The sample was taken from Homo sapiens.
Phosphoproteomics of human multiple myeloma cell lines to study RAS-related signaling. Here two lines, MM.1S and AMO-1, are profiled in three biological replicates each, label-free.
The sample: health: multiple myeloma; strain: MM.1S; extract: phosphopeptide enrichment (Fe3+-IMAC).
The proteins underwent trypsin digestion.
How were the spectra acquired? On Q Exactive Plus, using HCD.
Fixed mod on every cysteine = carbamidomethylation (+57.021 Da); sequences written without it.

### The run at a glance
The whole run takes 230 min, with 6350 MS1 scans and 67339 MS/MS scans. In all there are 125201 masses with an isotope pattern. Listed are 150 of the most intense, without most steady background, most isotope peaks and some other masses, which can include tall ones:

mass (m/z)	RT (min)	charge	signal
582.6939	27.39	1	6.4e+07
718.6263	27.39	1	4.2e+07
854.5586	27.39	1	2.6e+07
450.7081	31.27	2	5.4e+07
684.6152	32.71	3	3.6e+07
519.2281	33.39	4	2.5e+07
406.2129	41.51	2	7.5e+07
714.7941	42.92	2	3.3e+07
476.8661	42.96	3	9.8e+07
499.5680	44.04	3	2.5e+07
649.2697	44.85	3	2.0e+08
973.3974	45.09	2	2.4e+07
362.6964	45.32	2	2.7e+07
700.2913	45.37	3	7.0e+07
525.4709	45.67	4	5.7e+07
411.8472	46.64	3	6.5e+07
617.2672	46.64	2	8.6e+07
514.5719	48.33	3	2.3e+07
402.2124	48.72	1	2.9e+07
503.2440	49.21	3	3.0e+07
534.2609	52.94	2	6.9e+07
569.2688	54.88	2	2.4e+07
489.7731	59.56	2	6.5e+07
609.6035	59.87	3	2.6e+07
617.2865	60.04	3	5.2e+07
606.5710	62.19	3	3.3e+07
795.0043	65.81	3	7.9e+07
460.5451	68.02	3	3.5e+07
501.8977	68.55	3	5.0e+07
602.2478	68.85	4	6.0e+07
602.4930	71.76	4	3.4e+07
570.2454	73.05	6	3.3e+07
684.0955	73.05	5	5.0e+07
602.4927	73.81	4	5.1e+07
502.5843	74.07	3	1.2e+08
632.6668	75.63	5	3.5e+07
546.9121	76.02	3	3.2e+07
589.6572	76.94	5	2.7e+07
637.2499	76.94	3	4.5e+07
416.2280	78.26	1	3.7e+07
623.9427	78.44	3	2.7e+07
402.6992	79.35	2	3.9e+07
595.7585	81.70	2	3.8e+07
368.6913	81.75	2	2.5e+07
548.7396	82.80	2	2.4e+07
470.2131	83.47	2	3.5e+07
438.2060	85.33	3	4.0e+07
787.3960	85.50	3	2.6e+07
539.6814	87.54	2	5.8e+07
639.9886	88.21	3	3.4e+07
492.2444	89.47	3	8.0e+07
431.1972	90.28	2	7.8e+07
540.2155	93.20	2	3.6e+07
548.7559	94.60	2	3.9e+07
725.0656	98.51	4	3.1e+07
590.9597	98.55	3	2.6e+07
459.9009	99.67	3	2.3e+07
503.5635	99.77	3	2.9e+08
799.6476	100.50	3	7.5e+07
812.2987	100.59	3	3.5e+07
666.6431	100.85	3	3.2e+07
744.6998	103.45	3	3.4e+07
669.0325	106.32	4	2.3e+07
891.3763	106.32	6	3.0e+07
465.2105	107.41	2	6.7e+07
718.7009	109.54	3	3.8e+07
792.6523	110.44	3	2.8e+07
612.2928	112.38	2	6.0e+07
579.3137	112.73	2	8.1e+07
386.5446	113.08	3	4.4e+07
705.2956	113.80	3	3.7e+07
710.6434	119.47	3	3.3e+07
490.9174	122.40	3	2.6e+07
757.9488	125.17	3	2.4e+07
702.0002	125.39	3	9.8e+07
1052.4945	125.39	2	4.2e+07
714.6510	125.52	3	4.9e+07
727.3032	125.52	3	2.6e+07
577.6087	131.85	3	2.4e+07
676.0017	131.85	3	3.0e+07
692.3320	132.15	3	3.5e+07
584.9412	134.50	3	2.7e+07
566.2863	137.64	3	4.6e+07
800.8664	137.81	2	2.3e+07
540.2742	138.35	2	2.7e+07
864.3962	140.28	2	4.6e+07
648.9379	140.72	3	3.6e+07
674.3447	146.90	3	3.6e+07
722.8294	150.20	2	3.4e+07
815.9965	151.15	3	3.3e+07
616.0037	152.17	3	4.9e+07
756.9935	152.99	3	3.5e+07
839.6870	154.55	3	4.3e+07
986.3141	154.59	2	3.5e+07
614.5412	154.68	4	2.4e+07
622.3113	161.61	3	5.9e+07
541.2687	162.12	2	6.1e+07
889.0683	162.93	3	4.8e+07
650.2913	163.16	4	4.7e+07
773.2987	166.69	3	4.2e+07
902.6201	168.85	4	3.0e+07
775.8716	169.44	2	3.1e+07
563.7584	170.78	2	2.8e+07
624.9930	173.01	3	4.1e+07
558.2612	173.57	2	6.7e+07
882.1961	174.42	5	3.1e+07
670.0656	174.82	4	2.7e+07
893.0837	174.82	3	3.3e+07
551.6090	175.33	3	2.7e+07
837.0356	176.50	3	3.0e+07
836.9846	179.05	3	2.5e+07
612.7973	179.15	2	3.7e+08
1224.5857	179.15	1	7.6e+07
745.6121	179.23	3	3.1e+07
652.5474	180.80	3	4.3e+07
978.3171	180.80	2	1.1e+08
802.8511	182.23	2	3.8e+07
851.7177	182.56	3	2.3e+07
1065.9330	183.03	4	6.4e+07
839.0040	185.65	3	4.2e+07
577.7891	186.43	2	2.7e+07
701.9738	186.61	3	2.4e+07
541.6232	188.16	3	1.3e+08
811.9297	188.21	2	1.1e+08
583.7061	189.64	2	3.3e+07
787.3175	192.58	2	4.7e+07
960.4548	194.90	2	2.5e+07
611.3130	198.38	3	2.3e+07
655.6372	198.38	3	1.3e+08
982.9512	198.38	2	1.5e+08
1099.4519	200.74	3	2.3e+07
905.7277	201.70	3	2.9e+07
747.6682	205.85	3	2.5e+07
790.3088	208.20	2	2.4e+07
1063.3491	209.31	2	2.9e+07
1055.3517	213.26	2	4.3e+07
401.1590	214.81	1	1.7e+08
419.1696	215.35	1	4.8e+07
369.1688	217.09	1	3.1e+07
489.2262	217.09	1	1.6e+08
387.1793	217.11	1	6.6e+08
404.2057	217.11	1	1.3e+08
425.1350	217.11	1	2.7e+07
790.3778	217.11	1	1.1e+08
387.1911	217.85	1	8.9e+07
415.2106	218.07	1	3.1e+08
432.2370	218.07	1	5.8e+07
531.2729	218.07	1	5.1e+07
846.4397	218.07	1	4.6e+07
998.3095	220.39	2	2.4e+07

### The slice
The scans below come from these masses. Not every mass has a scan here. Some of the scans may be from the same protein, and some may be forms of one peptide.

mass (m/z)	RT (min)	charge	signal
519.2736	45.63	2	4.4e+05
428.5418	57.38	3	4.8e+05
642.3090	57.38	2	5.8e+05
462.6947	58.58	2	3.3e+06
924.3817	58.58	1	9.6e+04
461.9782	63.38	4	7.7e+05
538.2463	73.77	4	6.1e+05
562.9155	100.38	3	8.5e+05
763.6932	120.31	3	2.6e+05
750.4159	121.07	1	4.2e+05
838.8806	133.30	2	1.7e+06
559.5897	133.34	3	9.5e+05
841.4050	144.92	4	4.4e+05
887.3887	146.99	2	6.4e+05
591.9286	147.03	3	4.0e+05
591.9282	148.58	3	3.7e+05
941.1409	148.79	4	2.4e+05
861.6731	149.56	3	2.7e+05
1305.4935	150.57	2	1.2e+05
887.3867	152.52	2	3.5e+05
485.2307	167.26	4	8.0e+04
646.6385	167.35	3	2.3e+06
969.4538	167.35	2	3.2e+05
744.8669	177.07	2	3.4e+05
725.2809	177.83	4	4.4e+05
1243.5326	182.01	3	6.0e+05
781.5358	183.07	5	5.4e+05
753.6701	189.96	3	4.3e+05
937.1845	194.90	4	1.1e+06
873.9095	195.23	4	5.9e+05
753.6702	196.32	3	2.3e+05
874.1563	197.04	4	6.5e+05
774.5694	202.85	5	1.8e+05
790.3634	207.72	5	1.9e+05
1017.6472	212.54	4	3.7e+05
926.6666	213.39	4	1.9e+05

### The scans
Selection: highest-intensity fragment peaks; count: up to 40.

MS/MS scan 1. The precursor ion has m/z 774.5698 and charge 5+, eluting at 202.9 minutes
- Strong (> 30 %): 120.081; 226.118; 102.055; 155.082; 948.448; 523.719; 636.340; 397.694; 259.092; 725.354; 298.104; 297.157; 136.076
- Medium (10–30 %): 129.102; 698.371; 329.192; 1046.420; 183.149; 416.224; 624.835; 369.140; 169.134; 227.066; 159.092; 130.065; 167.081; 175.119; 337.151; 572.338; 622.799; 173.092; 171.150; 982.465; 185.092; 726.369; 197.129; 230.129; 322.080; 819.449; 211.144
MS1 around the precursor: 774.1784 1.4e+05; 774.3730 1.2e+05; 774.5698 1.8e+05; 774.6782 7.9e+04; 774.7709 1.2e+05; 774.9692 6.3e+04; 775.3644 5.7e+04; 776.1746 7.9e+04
Assignment: WAPVGAVAEARPGATAFLEEATAEEPGAAPGS[+79.9663]PPDSPGR at M+2, 0.60
Fragment ions: 102.06 = imm E | 120.08 = imm F | 159.09 = imm W | 175.12 = y1 | 226.12 = internal-PGA | 230.13 = a2 | 297.16 = internal-PGAA | 322.08 = internal-PGS[+79.9663] | 329.19 = y3 | 397.69 = y8-H3PO4^2 | 416.22 = y4 | 523.72 = y10^2 | 622.80 = y14-H3PO4^2 | 725.35 = y7 | 948.45 = y10-H3PO4 | 1046.42 = y10

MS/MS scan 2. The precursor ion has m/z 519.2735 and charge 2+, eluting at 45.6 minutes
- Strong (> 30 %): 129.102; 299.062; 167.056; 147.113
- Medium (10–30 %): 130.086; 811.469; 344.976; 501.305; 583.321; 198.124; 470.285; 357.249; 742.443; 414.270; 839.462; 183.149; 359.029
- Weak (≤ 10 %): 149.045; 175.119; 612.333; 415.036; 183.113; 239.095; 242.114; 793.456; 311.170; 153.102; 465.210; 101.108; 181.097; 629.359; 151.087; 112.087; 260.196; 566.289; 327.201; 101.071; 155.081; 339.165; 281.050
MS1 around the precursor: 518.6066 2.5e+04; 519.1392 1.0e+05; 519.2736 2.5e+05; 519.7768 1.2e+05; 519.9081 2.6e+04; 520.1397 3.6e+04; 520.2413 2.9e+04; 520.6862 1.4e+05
Assignment: KS[+79.9663]IQSGPLK, 0.99
Fragment ions: 101.07 = imm Q | 101.11 = a1 | 129.10 = y1-H2O | 130.09 = y1-NH3 | 147.11 = y1 | 198.12 = b2-H3PO4 | 242.11 = internal-SGP | 260.20 = y2 | 357.25 = y3 | 414.27 = y4 | 470.29 = precursor-H3PO4^2 | 501.31 = y5 | 583.32 = b6-H3PO4 | 612.33 = y6-NH3 | 629.36 = y6 | 742.44 = y7 | 793.46 = b8-H3PO4 | 811.47 = y8-H3PO4

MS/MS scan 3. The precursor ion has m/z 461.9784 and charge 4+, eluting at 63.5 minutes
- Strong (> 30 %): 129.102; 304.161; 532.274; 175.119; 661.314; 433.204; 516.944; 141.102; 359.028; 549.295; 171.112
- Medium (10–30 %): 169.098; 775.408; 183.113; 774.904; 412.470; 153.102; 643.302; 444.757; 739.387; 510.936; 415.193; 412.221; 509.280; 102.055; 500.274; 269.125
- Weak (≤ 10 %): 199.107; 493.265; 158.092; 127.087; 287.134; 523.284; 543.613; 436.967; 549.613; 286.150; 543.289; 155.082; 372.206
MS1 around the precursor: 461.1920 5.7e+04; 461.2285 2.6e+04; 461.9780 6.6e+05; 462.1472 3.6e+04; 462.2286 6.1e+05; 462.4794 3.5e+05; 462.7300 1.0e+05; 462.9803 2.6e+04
Assignment: none found

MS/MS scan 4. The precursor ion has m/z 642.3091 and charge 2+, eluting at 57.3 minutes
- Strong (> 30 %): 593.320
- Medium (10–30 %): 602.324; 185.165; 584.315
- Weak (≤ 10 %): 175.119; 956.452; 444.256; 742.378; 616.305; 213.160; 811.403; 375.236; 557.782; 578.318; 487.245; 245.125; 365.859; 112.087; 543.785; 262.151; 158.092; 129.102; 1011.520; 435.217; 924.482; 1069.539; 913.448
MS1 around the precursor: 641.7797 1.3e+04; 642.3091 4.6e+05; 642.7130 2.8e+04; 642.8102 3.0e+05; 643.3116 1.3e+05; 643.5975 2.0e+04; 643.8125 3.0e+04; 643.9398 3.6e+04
Assignment: VLSNRGDS[+79.9663]LSR, 0.99
Fragment ions: 112.09 = imm R-NH3 | 158.09 = y1-NH3 | 175.12 = y1 | 185.17 = a2 | 213.16 = b2 | 245.13 = y2-NH3 | 262.15 = y2 | 375.24 = y3 | 444.26 = y4-H3PO4 | 487.25 = y9-H3PO4^2 | 543.79 = y10-H3PO4^2 | 593.32 = precursor-H3PO4^2 | 616.31 = y6-H3PO4 | 742.38 = b7 | 811.40 = b8-H3PO4 | 924.48 = b9-H3PO4 | 1011.52 = b10-H3PO4

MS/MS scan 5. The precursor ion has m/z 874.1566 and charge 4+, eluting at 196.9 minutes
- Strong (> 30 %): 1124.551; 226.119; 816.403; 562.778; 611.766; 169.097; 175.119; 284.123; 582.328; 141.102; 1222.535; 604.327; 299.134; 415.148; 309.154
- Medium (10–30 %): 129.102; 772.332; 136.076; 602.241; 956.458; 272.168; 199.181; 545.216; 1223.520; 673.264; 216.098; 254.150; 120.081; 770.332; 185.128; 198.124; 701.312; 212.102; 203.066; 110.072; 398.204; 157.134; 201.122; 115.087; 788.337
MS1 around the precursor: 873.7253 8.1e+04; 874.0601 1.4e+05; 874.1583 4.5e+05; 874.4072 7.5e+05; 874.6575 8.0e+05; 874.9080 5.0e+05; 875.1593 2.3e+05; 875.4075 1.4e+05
Assignment: no reliable match

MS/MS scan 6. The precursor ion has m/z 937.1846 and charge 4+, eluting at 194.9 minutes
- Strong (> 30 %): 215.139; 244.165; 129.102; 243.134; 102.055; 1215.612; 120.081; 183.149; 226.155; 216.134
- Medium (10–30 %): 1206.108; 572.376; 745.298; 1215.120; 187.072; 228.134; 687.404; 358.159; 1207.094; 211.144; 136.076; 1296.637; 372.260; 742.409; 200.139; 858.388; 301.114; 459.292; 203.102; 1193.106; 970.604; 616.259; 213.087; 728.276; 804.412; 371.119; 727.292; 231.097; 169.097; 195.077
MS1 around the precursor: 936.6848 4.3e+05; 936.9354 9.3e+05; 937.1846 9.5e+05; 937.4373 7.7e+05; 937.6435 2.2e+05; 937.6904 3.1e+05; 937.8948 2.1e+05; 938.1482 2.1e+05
Assignment: IEDSGENLETEPLESQDRELLDTS[+79.9663]FEDLSKPK at M+2, 0.35 or IEDSGENLETEPLES[+79.9663]QDRELLDTSFEDLSKPK at M+2, 0.30 or IEDSGENLETEPLESQDRELLDT[+79.9663]SFEDLSKPK at M+2, 0.15
Fragment ions for the leading candidate: 102.06 = imm E | 120.08 = imm F | 129.10 = y1-H2O | 183.15 = internal-PL-CO | 187.07 = internal-GE | 200.14 = internal-NL-CO | 203.10 = internal-ET-CO | 211.14 = internal-PL | 213.09 = internal-ET-H2O | 215.14 = a2 | 216.13 = internal-SK | 226.16 = y2-H2O | 228.13 = internal-NL | 231.10 = internal-ET | 243.13 = b2 | 244.17 = y2 | 301.11 = internal-GEN | 358.16 = b3 | 372.26 = y3 | 459.29 = y4 | 572.38 = y5 | 687.40 = y6 | 727.29 = b7-H2O | 728.28 = b7-NH3 | 745.30 = b7 | 858.39 = b8 | 1215.12 = y21-H3PO4^2 | 1215.61 = y21-H3PO4^2 13C

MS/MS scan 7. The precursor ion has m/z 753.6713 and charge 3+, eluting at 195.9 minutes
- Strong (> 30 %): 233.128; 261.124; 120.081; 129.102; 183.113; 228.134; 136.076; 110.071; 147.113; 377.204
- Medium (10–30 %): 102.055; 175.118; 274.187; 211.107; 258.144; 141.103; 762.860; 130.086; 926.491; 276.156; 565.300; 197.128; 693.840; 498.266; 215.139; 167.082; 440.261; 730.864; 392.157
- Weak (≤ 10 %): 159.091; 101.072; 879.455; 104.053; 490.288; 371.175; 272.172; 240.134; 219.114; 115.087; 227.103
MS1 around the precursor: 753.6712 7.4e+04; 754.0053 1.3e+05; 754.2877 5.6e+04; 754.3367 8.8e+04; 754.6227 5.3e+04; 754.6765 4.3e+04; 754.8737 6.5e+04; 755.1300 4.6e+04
Assignment: INPYMSS[+79.9663]PCHIEM[+15.9949]ILTEK, 0.60 or INPYMS[+79.9663]SPCHIEM[+15.9949]ILTEK, 0.20 or INPY[+79.9663]MSSPCHIEM[+15.9949]ILTEK, 0.05
Fragment ions for the leading candidate: 102.06 = imm E | 104.05 = imm M | 110.07 = imm H | 129.10 = y1-H2O | 130.09 = y1-NH3 | 136.08 = imm Y | 147.11 = y1 | 211.11 = b2-NH3 | 228.13 = b2 | 258.14 = y2-H2O | 276.16 = y2 | 377.20 = y3 | 490.29 = y4 | 565.30 = y9^2 | 693.84 = y11^2 | 879.46 = y7

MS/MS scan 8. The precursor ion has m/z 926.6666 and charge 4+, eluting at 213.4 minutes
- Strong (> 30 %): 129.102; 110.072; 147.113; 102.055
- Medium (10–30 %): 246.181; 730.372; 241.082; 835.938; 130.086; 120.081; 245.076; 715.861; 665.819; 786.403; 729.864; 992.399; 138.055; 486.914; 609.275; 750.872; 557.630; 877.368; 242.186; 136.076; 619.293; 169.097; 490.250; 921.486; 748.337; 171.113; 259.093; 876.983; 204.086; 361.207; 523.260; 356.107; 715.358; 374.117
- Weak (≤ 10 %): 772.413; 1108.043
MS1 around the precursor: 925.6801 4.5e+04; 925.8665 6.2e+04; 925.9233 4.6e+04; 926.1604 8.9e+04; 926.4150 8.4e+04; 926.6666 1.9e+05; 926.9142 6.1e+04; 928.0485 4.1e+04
Assignment: not identified

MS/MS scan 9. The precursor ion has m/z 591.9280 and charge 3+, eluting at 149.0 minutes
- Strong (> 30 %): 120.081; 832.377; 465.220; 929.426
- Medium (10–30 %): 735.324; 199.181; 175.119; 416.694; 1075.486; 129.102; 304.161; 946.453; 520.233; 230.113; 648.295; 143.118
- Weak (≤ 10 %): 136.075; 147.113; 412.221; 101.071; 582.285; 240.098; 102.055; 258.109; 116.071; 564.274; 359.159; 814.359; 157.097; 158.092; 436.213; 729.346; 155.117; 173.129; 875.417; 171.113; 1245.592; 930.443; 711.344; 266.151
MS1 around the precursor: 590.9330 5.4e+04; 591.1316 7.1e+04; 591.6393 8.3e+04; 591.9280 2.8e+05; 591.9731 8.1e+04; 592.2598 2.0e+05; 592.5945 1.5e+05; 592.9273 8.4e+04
Assignment: TS[+79.9663]SLTQFPPSQSEER, 0.35 or TSS[+79.9663]LTQFPPSQSEER, 0.30 or TSSLT[+79.9663]QFPPSQSEER, 0.25
Fragment ions for the leading candidate: 101.07 = imm Q | 102.06 = imm E | 120.08 = imm F | 158.09 = y1-NH3 | 175.12 = y1 | 230.11 = internal-TQ | 258.11 = b3-H3PO4 | 304.16 = y2 | 359.16 = y6-H2O^2 | 416.69 = y7^2 | 465.22 = y8^2 | 520.23 = y4 | 648.30 = y5 | 735.32 = y6 | 814.36 = y7-H2O | 832.38 = y7 | 929.43 = y8

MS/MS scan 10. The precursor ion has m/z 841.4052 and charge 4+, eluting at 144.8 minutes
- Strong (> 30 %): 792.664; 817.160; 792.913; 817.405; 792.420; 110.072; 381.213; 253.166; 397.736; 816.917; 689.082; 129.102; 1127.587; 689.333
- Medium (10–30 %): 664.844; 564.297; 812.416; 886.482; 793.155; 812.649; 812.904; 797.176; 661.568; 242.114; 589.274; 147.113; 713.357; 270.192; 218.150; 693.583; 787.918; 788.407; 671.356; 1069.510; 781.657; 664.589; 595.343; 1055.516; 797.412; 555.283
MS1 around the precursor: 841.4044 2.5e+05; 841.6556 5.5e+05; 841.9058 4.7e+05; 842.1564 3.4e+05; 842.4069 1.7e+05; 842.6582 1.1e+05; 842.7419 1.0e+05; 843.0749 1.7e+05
Assignment: LRPTRTS[+79.9663]SES[+79.9663]IYSRPGSSIPGSPGHTIYAK, 0.15 or LRPTRTS[+79.9663]S[+79.9663]ESIYSRPGSSIPGSPGHTIYAK, 0.15 or LRPT[+79.9663]RTSSES[+79.9663]IYSRPGSSIPGSPGHTIYAK, 0.05 or LRPTRT[+79.9663]SSES[+79.9663]IYSRPGSSIPGSPGHTIYAK, 0.05
Fragment ions for the leading candidate: 110.07 = imm H | 129.10 = y1-H2O | 147.11 = y1 | 218.15 = y2 | 242.11 = internal-PGS | 253.17 = b2-NH3 | 270.19 = b2 | 381.21 = y3 | 397.74 = b7-H3PO4^2 | 564.30 = y11^2 | 589.27 = b10-H3PO4^2 | 595.34 = y5 | 816.92 = precursor-H3PO4^4 | 817.16 = precursor-H3PO4^4 13C | 817.41 = precursor-H3PO4^4 13C2 | 886.48 = y8 | 1069.51 = b19-H3PO4^2 | 1127.59 = y11

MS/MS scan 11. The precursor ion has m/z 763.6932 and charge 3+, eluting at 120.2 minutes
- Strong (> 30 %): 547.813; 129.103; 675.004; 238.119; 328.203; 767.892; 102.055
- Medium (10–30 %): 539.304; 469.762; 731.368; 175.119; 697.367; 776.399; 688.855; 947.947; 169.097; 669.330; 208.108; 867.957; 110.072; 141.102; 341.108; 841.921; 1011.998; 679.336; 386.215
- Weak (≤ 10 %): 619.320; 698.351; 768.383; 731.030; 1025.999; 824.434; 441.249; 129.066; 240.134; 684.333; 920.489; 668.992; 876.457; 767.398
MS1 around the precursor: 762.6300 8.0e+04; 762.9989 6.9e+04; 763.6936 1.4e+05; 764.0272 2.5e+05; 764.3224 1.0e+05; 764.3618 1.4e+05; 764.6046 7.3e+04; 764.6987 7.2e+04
Assignment: APS[+79.9663]DSSLGTPSDGRPELRGPGR, 0.50 or APSDS[+79.9663]SLGTPSDGRPELRGPGR, 0.35 or APSDSSLGT[+79.9663]PSDGRPELRGPGR, 0.05
Fragment ions for the leading candidate: 102.06 = imm E | 141.10 = a2 | 169.10 = b2 | 175.12 = y1 | 238.12 = b3-H3PO4 | 328.20 = y6^2 | 386.22 = y4 | 441.25 = y8^2 | 539.30 = y10-NH3^2 | 547.81 = y10^2 | 688.86 = y13-NH3^2 | 697.37 = y13^2 | 731.03 = precursor-H3PO4^3 | 767.40 = y15-H2O^2 | 767.89 = y15-NH3^2 | 776.40 = y15^2 | 824.43 = y16-NH3^2 | 876.46 = y17^2 | 1012.00 = y20-H3PO4^2

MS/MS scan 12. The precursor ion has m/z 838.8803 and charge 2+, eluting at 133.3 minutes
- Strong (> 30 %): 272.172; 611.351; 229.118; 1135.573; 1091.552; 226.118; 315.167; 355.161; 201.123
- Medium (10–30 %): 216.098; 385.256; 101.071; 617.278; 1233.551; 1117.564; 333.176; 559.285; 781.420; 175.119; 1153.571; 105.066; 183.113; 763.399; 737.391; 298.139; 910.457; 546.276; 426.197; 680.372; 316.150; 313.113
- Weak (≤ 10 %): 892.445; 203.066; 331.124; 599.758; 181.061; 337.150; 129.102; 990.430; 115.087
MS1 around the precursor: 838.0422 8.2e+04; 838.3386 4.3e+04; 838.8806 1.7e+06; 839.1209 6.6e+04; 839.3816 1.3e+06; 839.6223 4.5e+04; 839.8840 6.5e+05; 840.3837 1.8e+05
Assignment: LDSQPQETS[+79.9663]PELPR, 0.98
Fragment ions: 101.07 = imm Q | 175.12 = y1 | 201.12 = a2 | 203.07 = internal-DS | 216.10 = internal-SQ | 226.12 = internal-QP | 229.12 = b2 | 272.17 = y2 | 298.14 = b3-H2O | 313.11 = internal-DSQ-H2O | 316.15 = b3 | 331.12 = internal-DSQ | 337.15 = internal-PQE-H2O | 355.16 = internal-PQE | 385.26 = y3 | 426.20 = b4-H2O | 611.35 = y5 | 617.28 = y10^2 | 680.37 = y6-H3PO4 | 781.42 = y7-H3PO4 | 910.46 = y8-H3PO4 | 990.43 = y8-H2O | 1135.57 = y10-H3PO4 | 1233.55 = y10

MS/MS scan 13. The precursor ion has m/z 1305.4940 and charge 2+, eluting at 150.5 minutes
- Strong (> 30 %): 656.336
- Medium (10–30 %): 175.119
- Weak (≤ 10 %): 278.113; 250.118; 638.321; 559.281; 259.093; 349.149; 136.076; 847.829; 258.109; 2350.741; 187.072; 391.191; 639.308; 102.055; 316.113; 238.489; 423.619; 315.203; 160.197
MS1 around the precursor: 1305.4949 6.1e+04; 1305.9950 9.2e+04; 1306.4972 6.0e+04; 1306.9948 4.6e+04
Assignment: NYAGEEEEEGSGSS[+79.9663]EGFDPPATDR, 0.35 or NYAGEEEEEGSGS[+79.9663]SEGFDPPATDR, 0.30 or NYAGEEEEEGS[+79.9663]GSSEGFDPPATDR, 0.20
Fragment ions for the leading candidate: 102.06 = imm E | 136.08 = imm Y | 175.12 = y1 | 187.07 = internal-GE | 250.12 = a2 | 258.11 = internal-AGE | 259.09 = internal-EE | 278.11 = b2 | 316.11 = internal-GEE | 349.15 = b3 | 391.19 = y3 | 559.28 = y5 | 638.32 = y6-H2O | 639.31 = y6-NH3 | 656.34 = y6

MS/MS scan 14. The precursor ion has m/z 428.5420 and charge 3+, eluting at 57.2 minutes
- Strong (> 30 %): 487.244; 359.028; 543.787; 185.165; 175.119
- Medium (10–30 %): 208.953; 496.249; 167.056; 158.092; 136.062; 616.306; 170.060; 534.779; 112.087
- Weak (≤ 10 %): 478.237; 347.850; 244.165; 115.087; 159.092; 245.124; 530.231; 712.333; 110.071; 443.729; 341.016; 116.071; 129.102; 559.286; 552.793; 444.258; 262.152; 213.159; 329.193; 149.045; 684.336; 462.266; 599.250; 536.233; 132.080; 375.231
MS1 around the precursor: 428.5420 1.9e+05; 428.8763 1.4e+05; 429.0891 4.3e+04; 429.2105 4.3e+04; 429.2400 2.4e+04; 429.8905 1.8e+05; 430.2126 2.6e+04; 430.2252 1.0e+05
The same neutral mass as scan 4, in a different charge state and at about the same time. Shared peaks include scan 4's b2, y1, y2 and y3.
Assignment: VLSNRGDS[+79.9663]LSR, 0.90 or VLS[+79.9663]NRGDSLSR, 0.05
Fragment ions for the leading candidate: 112.09 = imm R-NH3 | 158.09 = y1-NH3 | 175.12 = y1 | 185.17 = a2 | 213.16 = b2 | 245.12 = y2-NH3 | 262.15 = y2 | 375.23 = y3 | 443.73 = y8-H3PO4^2 | 444.26 = y4-H3PO4 | 487.24 = y9-H3PO4^2 | 536.23 = y9^2 | 543.79 = y10-H3PO4^2 | 559.29 = y5-H3PO4 | 616.31 = y6-H3PO4

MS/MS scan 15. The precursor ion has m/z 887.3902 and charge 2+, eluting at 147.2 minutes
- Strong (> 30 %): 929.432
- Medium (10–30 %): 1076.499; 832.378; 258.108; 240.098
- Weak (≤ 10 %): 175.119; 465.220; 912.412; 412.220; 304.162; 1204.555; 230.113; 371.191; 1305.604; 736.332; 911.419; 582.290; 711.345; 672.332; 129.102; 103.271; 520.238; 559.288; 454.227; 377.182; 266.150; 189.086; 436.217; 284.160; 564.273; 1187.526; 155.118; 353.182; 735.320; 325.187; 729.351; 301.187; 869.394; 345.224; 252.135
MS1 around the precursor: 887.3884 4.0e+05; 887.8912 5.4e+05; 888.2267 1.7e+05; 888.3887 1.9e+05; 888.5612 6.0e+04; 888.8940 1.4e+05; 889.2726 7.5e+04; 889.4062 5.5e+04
Assignment: TSS[+79.9663]LTQFPPSQSEER, 0.90
Fragment ions: 175.12 = y1 | 189.09 = b2 | 230.11 = internal-TQ | 258.11 = b3-H3PO4 | 304.16 = y2 | 371.19 = b4-H3PO4 | 377.18 = internal-TQF | 465.22 = y8^2 | 520.24 = y4 | 735.32 = y6 | 832.38 = y7 | 911.42 = y8-H2O | 912.41 = y8-NH3 | 929.43 = y8 | 1076.50 = y9 | 1187.53 = y10-NH3 | 1204.56 = y10 | 1305.60 = y11

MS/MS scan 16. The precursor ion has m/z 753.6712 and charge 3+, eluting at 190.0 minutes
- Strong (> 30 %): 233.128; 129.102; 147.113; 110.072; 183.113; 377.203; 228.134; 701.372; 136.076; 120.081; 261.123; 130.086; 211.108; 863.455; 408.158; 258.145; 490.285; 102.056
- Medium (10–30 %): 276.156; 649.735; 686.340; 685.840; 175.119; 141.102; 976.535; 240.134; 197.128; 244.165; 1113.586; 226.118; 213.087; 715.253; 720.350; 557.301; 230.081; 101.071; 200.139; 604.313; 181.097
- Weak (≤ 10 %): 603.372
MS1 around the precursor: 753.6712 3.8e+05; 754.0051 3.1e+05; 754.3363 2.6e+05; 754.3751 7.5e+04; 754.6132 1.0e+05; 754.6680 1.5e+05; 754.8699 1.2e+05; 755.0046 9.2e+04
Assignment: INPYM[+15.9949]SS[+79.9663]PCHIEMILTEK, 0.90
Fragment ions: 102.06 = imm E | 110.07 = imm H | 129.10 = y1-H2O | 130.09 = y1-NH3 | 136.08 = imm Y | 147.11 = y1 | 200.14 = a2 | 211.11 = b2-NH3 | 228.13 = b2 | 233.13 = internal-PY-CO | 258.15 = y2-H2O | 261.12 = internal-PY | 276.16 = y2 | 377.20 = y3 | 408.16 = internal-PYM[+15.9949] | 490.29 = y4 | 557.30 = y9^2 | 603.37 = y5 | 685.84 = y11^2 | 686.34 = y11^2 13C | 720.35 = y12-H3PO4^2 | 863.46 = y7 | 976.54 = y8 | 1113.59 = y9

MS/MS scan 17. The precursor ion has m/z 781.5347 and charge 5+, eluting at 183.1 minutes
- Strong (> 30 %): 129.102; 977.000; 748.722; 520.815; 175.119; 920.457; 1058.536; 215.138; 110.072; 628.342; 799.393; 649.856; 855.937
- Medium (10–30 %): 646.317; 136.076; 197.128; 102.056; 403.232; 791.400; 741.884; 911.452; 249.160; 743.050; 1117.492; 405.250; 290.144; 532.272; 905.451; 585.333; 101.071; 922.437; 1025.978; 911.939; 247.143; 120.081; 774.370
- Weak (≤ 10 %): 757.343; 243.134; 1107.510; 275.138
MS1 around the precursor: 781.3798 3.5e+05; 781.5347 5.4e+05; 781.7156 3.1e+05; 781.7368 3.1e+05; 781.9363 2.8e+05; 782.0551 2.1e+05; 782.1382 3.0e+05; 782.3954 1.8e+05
Assignment: ELNS[+79.9663]N[+0.9840]HDGADETSEKEQQEAIEHIDEVQNEIDR at M+1, 0.30 or ELN[+0.9840]S[+79.9663]NHDGADETSEKEQQEAIEHIDEVQNEIDR at M+1, 0.30 or ELNS[+79.9663]NHDGADETSEKEQ[+0.9840]QEAIEHIDEVQNEIDR at M+1, 0.05 or ELNS[+79.9663]NHDGADETSEKEQQ[+0.9840]EAIEHIDEVQNEIDR at M+1, 0.05
Fragment ions for the leading candidate: 101.07 = imm Q | 102.06 = a1 | 110.07 = imm H | 175.12 = y1 | 215.14 = a2 | 243.13 = b2 | 290.14 = y2 | 403.23 = y3 | 532.27 = y4 | 646.32 = y5 | 757.34 = y6-NH3 | 774.37 = y6 | 905.45 = y15^2 | 1117.49 = y9

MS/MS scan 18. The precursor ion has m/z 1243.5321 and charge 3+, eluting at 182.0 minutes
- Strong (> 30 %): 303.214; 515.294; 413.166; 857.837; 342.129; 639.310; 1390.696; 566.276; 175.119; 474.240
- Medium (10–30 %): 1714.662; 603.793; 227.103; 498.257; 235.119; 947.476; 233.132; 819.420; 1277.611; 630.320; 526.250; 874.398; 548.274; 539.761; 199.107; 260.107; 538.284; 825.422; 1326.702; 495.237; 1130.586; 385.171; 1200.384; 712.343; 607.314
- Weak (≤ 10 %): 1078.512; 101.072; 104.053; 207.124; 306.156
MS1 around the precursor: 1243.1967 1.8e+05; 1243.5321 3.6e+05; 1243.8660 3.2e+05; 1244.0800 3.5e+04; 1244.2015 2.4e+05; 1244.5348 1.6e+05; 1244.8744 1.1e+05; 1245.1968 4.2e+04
Assignment: unidentified

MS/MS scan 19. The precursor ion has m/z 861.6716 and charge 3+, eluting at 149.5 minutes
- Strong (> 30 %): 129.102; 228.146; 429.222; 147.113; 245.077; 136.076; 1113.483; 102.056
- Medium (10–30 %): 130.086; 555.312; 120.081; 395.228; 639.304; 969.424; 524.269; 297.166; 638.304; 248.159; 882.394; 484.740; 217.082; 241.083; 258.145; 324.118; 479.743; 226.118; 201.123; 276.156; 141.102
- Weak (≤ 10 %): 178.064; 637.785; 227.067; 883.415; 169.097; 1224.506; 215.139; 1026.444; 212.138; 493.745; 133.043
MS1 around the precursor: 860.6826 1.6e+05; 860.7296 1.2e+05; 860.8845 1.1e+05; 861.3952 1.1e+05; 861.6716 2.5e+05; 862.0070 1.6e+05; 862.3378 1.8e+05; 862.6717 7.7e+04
Assignment: RAS[+79.9663]S[+79.9663]KGGGGYTCQSGSGWDEFTK, 0.45 or RAS[+79.9663]SKGGGGY[+79.9663]TCQSGSGWDEFTK, 0.20 or RAS[+79.9663]SKGGGGYT[+79.9663]CQSGSGWDEFTK, 0.15 or RASS[+79.9663]KGGGGY[+79.9663]TCQSGSGWDEFTK, 0.10
Fragment ions for the leading candidate: 102.06 = imm E | 120.08 = imm F | 129.10 = y1-H2O | 130.09 = y1-NH3 | 133.04 = imm C(cam) | 136.08 = imm Y | 147.11 = y1 | 217.08 = internal-DE-CO | 227.07 = internal-DE-H2O | 228.15 = b2 | 245.08 = internal-DE | 248.16 = y2 | 297.17 = b3-H3PO4 | 395.23 = y3 | 524.27 = y4 | 639.30 = y5 | 882.39 = y7 | 969.42 = y8 | 1026.44 = y9 | 1113.48 = y10 | 1224.51 = y11-NH3

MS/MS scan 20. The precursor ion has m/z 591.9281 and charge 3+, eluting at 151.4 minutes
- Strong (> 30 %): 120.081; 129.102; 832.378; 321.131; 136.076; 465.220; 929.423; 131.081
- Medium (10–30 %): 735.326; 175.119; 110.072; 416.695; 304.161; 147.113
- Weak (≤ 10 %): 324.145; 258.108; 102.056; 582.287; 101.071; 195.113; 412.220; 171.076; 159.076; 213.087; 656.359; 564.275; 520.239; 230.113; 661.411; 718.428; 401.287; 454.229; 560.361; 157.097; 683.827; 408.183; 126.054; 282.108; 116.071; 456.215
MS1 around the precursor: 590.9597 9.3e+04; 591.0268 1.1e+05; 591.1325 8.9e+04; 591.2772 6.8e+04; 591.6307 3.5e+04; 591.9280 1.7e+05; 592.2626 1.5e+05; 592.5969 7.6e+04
Same neutral mass as scan 15, in a different charge state, but 4 min later. A modification may sit on another residue here, which would move the fragments between the two sites. Shared peaks include that scan's y1, y2, y4, y6, y7, y8 and y8^2.
Assignment: TS[+79.9663]SLTQFPPSQSEER, 0.60 or TSS[+79.9663]LTQFPPSQSEER, 0.15 or TSSLT[+79.9663]QFPPSQSEER, 0.10 or T[+79.9663]SSLTQFPPSQSEER, 0.10
Fragment ions for the leading candidate: 101.07 = imm Q | 102.06 = imm E | 120.08 = imm F | 171.08 = b2-H3PO4 | 175.12 = y1 | 195.11 = internal-PP | 230.11 = internal-TQ | 258.11 = b3-H3PO4 | 304.16 = y2 | 408.18 = y7-NH3^2 | 416.70 = y7^2 | 456.22 = y8-H2O^2 | 465.22 = y8^2 | 520.24 = y4 | 735.33 = y6 | 832.38 = y7 | 929.42 = y8

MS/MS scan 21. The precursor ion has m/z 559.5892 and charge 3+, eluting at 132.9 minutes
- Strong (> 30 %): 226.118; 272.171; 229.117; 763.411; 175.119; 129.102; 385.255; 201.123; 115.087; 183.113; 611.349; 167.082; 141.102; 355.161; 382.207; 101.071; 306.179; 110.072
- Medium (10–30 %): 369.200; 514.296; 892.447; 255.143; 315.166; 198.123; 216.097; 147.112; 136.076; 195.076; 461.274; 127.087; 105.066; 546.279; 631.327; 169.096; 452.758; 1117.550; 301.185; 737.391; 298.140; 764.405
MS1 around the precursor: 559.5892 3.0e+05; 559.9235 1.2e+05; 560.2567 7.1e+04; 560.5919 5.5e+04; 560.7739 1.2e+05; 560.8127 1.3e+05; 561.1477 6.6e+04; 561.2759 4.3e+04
Same neutral mass as scan 12, in a different charge state and at about the same time. Shared peaks include scan 12's b2, y1, y2, y3 and y5.
Assignment: LDSQPQETS[+79.9663]PELPR, 0.55 or LDSQPQET[+79.9663]SPELPR, 0.25 or LDS[+79.9663]QPQETSPELPR, 0.10
Fragment ions for the leading candidate: 101.07 = imm Q | 175.12 = y1 | 201.12 = a2 | 229.12 = b2 | 255.14 = y2-NH3 | 272.17 = y2 | 298.14 = b3-H2O | 306.18 = y5^2 | 355.16 = internal-PQE | 385.26 = y3 | 514.30 = y4 | 611.35 = y5

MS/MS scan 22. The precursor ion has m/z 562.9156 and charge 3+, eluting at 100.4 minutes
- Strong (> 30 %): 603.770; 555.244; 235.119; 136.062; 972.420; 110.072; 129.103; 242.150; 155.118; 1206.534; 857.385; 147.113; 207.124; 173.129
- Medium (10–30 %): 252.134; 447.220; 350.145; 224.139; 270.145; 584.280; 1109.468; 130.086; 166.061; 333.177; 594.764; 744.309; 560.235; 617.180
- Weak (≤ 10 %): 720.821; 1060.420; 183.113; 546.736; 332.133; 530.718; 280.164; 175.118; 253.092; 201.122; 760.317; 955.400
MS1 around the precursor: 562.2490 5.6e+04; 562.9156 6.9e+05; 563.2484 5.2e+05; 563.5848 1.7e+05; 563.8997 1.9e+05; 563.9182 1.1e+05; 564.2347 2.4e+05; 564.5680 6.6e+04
Assignment: IS[+79.9663]SIPHDLCHNGEK, 0.60 or ISS[+79.9663]IPHDLCHNGEK, 0.40
Fragment ions for the leading candidate: 110.07 = imm H | 129.10 = y1-H2O | 130.09 = y1-NH3 | 147.11 = y1 | 173.13 = internal-SI-CO | 183.11 = b2-H3PO4 | 201.12 = internal-SI | 207.12 = internal-PH-CO | 235.12 = internal-PH | 253.09 = a2 | 270.15 = b3-H3PO4 | 333.18 = y3 | 350.15 = internal-PHD | 447.22 = y4 | 555.24 = y9^2 | 584.28 = y5 | 594.76 = y10-H2O^2 | 603.77 = y10^2 | 744.31 = y6 | 760.32 = internal-PHDLCH | 857.39 = y7 | 955.40 = y8-NH3 | 972.42 = y8 | 1206.53 = y10

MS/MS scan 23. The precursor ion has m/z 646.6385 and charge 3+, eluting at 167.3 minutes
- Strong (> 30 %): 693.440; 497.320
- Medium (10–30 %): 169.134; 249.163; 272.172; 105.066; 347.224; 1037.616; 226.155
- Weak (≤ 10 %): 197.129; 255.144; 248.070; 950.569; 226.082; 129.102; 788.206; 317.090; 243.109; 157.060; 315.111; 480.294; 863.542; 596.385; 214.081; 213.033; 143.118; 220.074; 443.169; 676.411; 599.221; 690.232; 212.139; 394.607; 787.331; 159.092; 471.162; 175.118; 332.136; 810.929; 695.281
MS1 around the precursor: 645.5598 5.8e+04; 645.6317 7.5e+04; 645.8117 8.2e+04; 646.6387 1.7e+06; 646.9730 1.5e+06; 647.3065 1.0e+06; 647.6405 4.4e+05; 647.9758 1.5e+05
Assignment: SCS[+79.9663]MNQLSSGIPVPKPR, 0.90 or S[+79.9663]CSMNQLSSGIPVPKPR, 0.05
Fragment ions for the leading candidate: 169.13 = internal-PV-CO | 175.12 = y1 | 197.13 = internal-PV | 220.07 = a2 | 226.16 = internal-PK | 243.11 = internal-NQ | 248.07 = b2 | 249.16 = y4^2 | 255.14 = y2-NH3 | 272.17 = y2 | 317.09 = b3-H3PO4 | 347.22 = y6^2 | 480.29 = y4-NH3 | 497.32 = y4 | 596.39 = y5 | 676.41 = y6-NH3 | 690.23 = b6-H3PO4 | 693.44 = y6 | 788.21 = b6 | 863.54 = y8 | 950.57 = y9 | 1037.62 = y10

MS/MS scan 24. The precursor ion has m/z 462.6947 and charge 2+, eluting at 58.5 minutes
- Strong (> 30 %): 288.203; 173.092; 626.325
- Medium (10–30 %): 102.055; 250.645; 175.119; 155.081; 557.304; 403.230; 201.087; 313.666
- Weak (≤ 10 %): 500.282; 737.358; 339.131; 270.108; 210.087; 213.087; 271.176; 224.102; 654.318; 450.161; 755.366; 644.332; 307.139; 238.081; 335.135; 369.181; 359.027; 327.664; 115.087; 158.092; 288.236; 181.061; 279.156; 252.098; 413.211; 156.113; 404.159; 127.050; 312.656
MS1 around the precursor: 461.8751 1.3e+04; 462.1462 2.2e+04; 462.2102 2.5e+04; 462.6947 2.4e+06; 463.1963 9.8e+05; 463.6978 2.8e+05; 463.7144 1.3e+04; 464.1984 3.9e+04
Assignment: AES[+79.9663]GPDLR, 0.99
Fragment ions: 102.06 = imm E | 155.08 = internal-GP | 158.09 = y1-NH3 | 173.09 = a2 | 175.12 = y1 | 201.09 = b2 | 213.09 = internal-PD | 250.65 = y4^2 | 270.11 = b3-H3PO4 | 271.18 = y2-NH3 | 279.16 = y5^2 | 288.20 = y2 | 313.67 = y6-H3PO4^2 | 403.23 = y3 | 500.28 = y4 | 557.30 = y5 | 626.33 = y6-H3PO4 | 755.37 = y7-H3PO4

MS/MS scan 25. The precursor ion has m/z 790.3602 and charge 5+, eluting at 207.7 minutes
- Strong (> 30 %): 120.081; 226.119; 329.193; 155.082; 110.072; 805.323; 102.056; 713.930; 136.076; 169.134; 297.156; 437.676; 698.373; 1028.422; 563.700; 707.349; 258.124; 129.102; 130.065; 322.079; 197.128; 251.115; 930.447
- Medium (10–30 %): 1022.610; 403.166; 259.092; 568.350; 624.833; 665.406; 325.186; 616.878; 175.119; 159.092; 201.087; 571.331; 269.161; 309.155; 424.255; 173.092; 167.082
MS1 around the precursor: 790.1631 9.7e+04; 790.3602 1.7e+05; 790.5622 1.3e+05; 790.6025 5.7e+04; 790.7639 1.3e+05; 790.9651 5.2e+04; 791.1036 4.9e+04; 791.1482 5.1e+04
Assignment: WAPVGAVAEARPGATAFLEEATAEEPGAAPGS[+79.9663]PPDS[+79.9663]PGR at M+1, 0.60
Fragment ions: 102.06 = imm E | 120.08 = imm F | 159.09 = imm W | 175.12 = y1 | 226.12 = internal-PGA | 258.12 = b2 | 297.16 = internal-PGAA | 322.08 = internal-PGS[+79.9663] | 325.19 = internal-APVG | 329.19 = y3 | 403.17 = y7^2 | 424.26 = internal-PVGAV | 437.68 = y8-H3PO4^2 | 563.70 = y10^2 | 707.35 = y7-H3PO4 | 805.32 = y7 | 1028.42 = y10-H3PO4

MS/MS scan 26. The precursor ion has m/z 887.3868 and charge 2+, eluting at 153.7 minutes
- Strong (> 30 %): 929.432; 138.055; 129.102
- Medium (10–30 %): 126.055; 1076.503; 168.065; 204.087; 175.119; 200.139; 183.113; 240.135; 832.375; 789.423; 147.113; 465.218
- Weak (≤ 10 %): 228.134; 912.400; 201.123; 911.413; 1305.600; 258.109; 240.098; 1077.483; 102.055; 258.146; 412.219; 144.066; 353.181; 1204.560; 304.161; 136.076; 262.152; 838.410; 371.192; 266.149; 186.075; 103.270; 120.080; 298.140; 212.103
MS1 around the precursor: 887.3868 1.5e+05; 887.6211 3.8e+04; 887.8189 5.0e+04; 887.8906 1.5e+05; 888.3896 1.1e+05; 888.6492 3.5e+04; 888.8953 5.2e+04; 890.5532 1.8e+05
The same precursor as scan 15, but 7 min later. Recurring here: that scan's y1, y2, y7, y8, y8^2, y9, y10 and y11.
Assignment: TSS[+79.9663]LTQFPPSQSEER, 0.50 or TS[+79.9663]SLTQFPPSQSEER, 0.40 or T[+79.9663]SSLTQFPPSQSEER, 0.05
Fragment ions for the leading candidate: 102.06 = imm E | 120.08 = imm F | 175.12 = y1 | 258.11 = b3-H3PO4 | 304.16 = y2 | 371.19 = b4-H3PO4 | 465.22 = y8^2 | 832.38 = y7 | 838.41 = precursor-H3PO4^2 | 911.41 = y8-H2O | 912.40 = y8-NH3 | 929.43 = y8 | 1076.50 = y9 | 1204.56 = y10 | 1305.60 = y11

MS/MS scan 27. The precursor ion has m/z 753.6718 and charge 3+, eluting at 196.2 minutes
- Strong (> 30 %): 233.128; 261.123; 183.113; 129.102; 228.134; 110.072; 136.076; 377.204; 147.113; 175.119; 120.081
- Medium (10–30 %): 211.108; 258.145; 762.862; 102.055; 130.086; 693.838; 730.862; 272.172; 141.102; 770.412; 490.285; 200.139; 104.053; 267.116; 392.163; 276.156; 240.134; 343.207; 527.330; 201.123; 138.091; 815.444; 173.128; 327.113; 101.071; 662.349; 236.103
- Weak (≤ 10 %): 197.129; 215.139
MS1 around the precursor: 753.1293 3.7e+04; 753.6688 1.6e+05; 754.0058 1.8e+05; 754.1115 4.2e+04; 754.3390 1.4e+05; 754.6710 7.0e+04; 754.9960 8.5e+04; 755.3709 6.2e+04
The same precursor as scan 16, but 6 min later. A modification may sit on another residue here, which would move the fragments between the two sites. Shared peaks include scan 16's b2, y1, y2, y3 and y4.
Assignment: INPYMSS[+79.9663]PCHIEM[+15.9949]ILTEK, 0.60 or INPYMS[+79.9663]SPCHIEM[+15.9949]ILTEK, 0.20 or INPY[+79.9663]MSSPCHIEM[+15.9949]ILTEK, 0.05
Fragment ions for the leading candidate: 102.06 = imm E | 104.05 = imm M | 110.07 = imm H | 129.10 = y1-H2O | 130.09 = y1-NH3 | 136.08 = imm Y | 147.11 = y1 | 200.14 = a2 | 211.11 = b2-NH3 | 228.13 = b2 | 258.15 = y2-H2O | 276.16 = y2 | 377.20 = y3 | 392.16 = internal-PYM | 490.29 = y4 | 693.84 = y11^2 | 815.44 = y7-CH4SO

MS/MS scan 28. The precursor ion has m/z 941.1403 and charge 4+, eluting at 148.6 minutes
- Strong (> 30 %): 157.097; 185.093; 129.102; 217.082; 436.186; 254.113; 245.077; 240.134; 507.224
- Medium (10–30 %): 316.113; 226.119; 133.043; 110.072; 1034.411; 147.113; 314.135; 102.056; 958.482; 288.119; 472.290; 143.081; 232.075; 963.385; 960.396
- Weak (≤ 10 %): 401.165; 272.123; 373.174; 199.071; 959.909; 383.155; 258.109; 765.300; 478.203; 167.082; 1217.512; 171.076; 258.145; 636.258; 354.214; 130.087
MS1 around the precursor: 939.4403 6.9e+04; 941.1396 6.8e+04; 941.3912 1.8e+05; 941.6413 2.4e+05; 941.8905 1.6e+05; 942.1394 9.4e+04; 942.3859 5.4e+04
Assignment: SPSEAADEVCALEEKEPQKNESSNAS[+79.9663]EEEACEK, 0.80 or SPSEAADEVCALEEKEPQKNESS[+79.9663]NASEEEACEK, 0.05 or SPSEAADEVCALEEKEPQKNES[+79.9663]SNASEEEACEK, 0.05
Fragment ions for the leading candidate: 102.06 = imm E | 129.10 = y1-H2O | 130.09 = y1-NH3 | 133.04 = imm C(cam) | 143.08 = internal-AA | 147.11 = y1 | 157.10 = a2 | 167.08 = b2-H2O | 185.09 = b2 | 199.07 = internal-SE-H2O | 217.08 = internal-SE | 226.12 = internal-PQ | 232.08 = internal-CA | 245.08 = internal-DE | 254.11 = y4^2 | 258.11 = internal-AAD | 258.15 = y2-H2O | 272.12 = b3 | 288.12 = internal-SEA | 314.14 = internal-PSE | 316.11 = internal-ADE | 354.21 = internal-PQK | 383.16 = y6^2 | 401.17 = b4 | 436.19 = y3 | 507.22 = y4 | 636.26 = y5 | 765.30 = y6 | 959.91 = y17-H3PO4^2 | 963.39 = y8-H3PO4 | 1034.41 = y9-H3PO4 | 1217.51 = y21-H3PO4^2

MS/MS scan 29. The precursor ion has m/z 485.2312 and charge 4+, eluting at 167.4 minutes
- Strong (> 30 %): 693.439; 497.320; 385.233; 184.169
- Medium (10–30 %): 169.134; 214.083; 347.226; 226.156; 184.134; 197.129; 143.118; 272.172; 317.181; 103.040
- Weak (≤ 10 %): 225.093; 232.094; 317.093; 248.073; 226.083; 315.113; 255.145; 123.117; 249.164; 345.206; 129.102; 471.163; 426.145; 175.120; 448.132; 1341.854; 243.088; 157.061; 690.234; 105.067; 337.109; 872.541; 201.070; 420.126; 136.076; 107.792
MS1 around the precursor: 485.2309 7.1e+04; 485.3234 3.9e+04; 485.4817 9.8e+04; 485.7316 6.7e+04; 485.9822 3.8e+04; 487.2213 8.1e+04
Same neutral mass as scan 23, in a different charge state and at about the same time. The peaks in common include scan 23's b2, y1, y2, y4, y4^2, y6 and y6^2.
Assignment: SCS[+79.9663]MNQLSSGIPVPKPR, 0.70 or S[+79.9663]CSMNQLSSGIPVPKPR, 0.10 or SCSMNQLS[+79.9663]SGIPVPKPR, 0.10 or SCSMNQLSS[+79.9663]GIPVPKPR, 0.05
Fragment ions for the leading candidate: 169.13 = internal-PV-CO | 175.12 = y1 | 197.13 = internal-PV | 214.08 = internal-SSG-H2O | 226.16 = internal-PK | 232.09 = internal-SSG | 248.07 = b2 | 249.16 = y4^2 | 255.15 = y2-NH3 | 272.17 = y2 | 317.09 = b3-H3PO4 | 347.23 = y6^2 | 448.13 = b4-H3PO4 | 497.32 = y4 | 690.23 = b6-H3PO4 | 693.44 = y6

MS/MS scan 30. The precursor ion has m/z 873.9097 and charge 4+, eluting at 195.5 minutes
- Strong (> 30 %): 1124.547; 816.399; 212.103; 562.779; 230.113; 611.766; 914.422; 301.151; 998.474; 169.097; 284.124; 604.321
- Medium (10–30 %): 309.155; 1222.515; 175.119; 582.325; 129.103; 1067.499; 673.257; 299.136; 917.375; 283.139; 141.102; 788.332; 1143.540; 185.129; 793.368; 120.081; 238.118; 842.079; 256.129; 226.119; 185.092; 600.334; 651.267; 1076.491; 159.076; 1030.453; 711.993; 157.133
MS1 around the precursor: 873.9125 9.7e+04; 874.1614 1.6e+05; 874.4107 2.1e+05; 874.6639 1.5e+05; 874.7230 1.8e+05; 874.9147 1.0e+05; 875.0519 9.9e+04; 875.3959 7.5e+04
Assignment: ALSQTVPSSGTNGVSLPADCTGAVPAAS[+79.9663]PDTAAWR, 0.60
Fragment ions: 157.13 = a2 | 175.12 = y1 | 185.13 = b2 | 212.10 = internal-TGA-H2O | 230.11 = internal-TGA | 284.12 = internal-PAD | 562.78 = y11-H3PO4^2 | 582.33 = b6-H2O | 600.33 = b6 | 604.32 = y5 | 611.77 = y11^2 | 816.40 = y7 | 1124.55 = y11-H3PO4 | 1222.52 = y11

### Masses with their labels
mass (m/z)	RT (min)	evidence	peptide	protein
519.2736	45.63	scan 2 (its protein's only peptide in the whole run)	KS[+79.9663]IQSGPLK	IMMT (rests on one peptide)
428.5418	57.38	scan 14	VLSNRGDS[+79.9663]LSR (site uncertain)	TRIP10
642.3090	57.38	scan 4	VLSNRGDS[+79.9663]LSR	TRIP10
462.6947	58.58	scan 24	AES[+79.9663]GPDLR	DSP
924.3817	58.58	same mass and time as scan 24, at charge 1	AES[+79.9663]GPDLR	DSP
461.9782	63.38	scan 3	unassigned	-
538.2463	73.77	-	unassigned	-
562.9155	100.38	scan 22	IS[+79.9663]SIPHDLCHNGEK (site uncertain)	STIM2
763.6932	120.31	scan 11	APS[+79.9663]DSSLGTPSDGRPELRGPGR (site uncertain)	TRIP10
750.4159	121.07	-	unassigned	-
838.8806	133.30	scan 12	LDSQPQETS[+79.9663]PELPR	TRAFD1
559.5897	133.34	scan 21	LDSQPQETS[+79.9663]PELPR (site uncertain)	TRAFD1
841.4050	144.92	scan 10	LRPTRTS[+79.9663]SES[+79.9663]IYSRPGSSIPGSPGHTIYAK (only a guess)	ABLIM1, if the peptide is right
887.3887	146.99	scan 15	TSS[+79.9663]LTQFPPSQSEER	RANBP3
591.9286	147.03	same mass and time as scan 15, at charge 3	TSS[+79.9663]LTQFPPSQSEER	RANBP3
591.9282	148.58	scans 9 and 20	TS[+79.9663]SLTQFPPSQSEER (site uncertain)	RANBP3
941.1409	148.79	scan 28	SPSEAADEVCALEEKEPQKNESSNAS[+79.9663]EEEACEK (site uncertain)	RANBP3
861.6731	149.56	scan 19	RAS[+79.9663]S[+79.9663]KGGGGYTCQSGSGWDEFTK (site uncertain)	DSP
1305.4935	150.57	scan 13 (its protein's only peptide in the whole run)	NYAGEEEEEGSGSS[+79.9663]EGFDPPATDR (site uncertain)	YBX3 (rests on one peptide)
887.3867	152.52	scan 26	TSS[+79.9663]LTQFPPSQSEER (site uncertain)	RANBP3
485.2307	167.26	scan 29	SCS[+79.9663]MNQLSSGIPVPKPR (site uncertain)	STIM2
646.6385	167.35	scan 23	SCS[+79.9663]MNQLSSGIPVPKPR (site uncertain)	STIM2
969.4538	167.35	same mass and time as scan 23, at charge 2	SCS[+79.9663]MNQLSSGIPVPKPR (site uncertain)	STIM2
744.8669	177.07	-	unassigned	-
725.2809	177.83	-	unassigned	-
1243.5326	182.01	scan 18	unassigned	-
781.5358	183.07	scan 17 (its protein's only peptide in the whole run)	ELNS[+79.9663]N[+0.9840]HDGADETSEKEQQEAIEHIDEVQNEIDR at M+1 (only a guess)	SET, if the peptide is right (rests on one peptide)
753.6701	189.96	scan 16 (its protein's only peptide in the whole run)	INPYM[+15.9949]SS[+79.9663]PCHIEMILTEK	RPL17 (rests on one peptide)
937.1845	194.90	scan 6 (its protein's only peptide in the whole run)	IEDSGENLETEPLESQDRELLDTS[+79.9663]FEDLSKPK at M+2 (site uncertain)	RPP38 (rests on one peptide)
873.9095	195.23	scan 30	ALSQTVPSSGTNGVSLPADCTGAVPAAS[+79.9663]PDTAAWR (uncertain)	RANBP3, if the peptide is right
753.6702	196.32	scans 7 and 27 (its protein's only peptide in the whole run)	INPYMSS[+79.9663]PCHIEM[+15.9949]ILTEK (site uncertain)	RPL17 (rests on one peptide)
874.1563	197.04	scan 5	unassigned	-
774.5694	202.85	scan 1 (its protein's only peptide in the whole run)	WAPVGAVAEARPGATAFLEEATAEEPGAAPGS[+79.9663]PPDSPGR at M+2 (uncertain)	RUNDC1, if the peptide is right (rests on one peptide)
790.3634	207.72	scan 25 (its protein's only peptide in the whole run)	WAPVGAVAEARPGATAFLEEATAEEPGAAPGS[+79.9663]PPDS[+79.9663]PGR at M+1 (uncertain)	RUNDC1, if the peptide is right (rests on one peptide)
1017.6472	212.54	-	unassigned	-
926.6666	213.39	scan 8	unassigned	-

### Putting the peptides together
- Scans 4, 11 and 14: 2 peptides of Cdc42-interacting protein 4 (TRIP10, Q15642). These scans cover residues 294-315 and 475-485 of its 601 residues.
- Scans 9, 15, 20, 26 and 28: 2 peptides of Ran-binding protein 3 (RANBP3, Q9H6Z4). These scans cover residues 124-138 and 219-251 of its 567 residues. Scan 30 may belong here too.
- Scans 19 and 24: 2 peptides of Desmoplakin (DSP, P15924). These scans cover residues 20-27 and 163-185 of its 2871 residues.
- Scans 22, 23 and 29: 2 peptides of Stromal interaction molecule 2 (STIM2, Q9P246). These scans cover residues 678-694 and 717-730 of its 746 residues.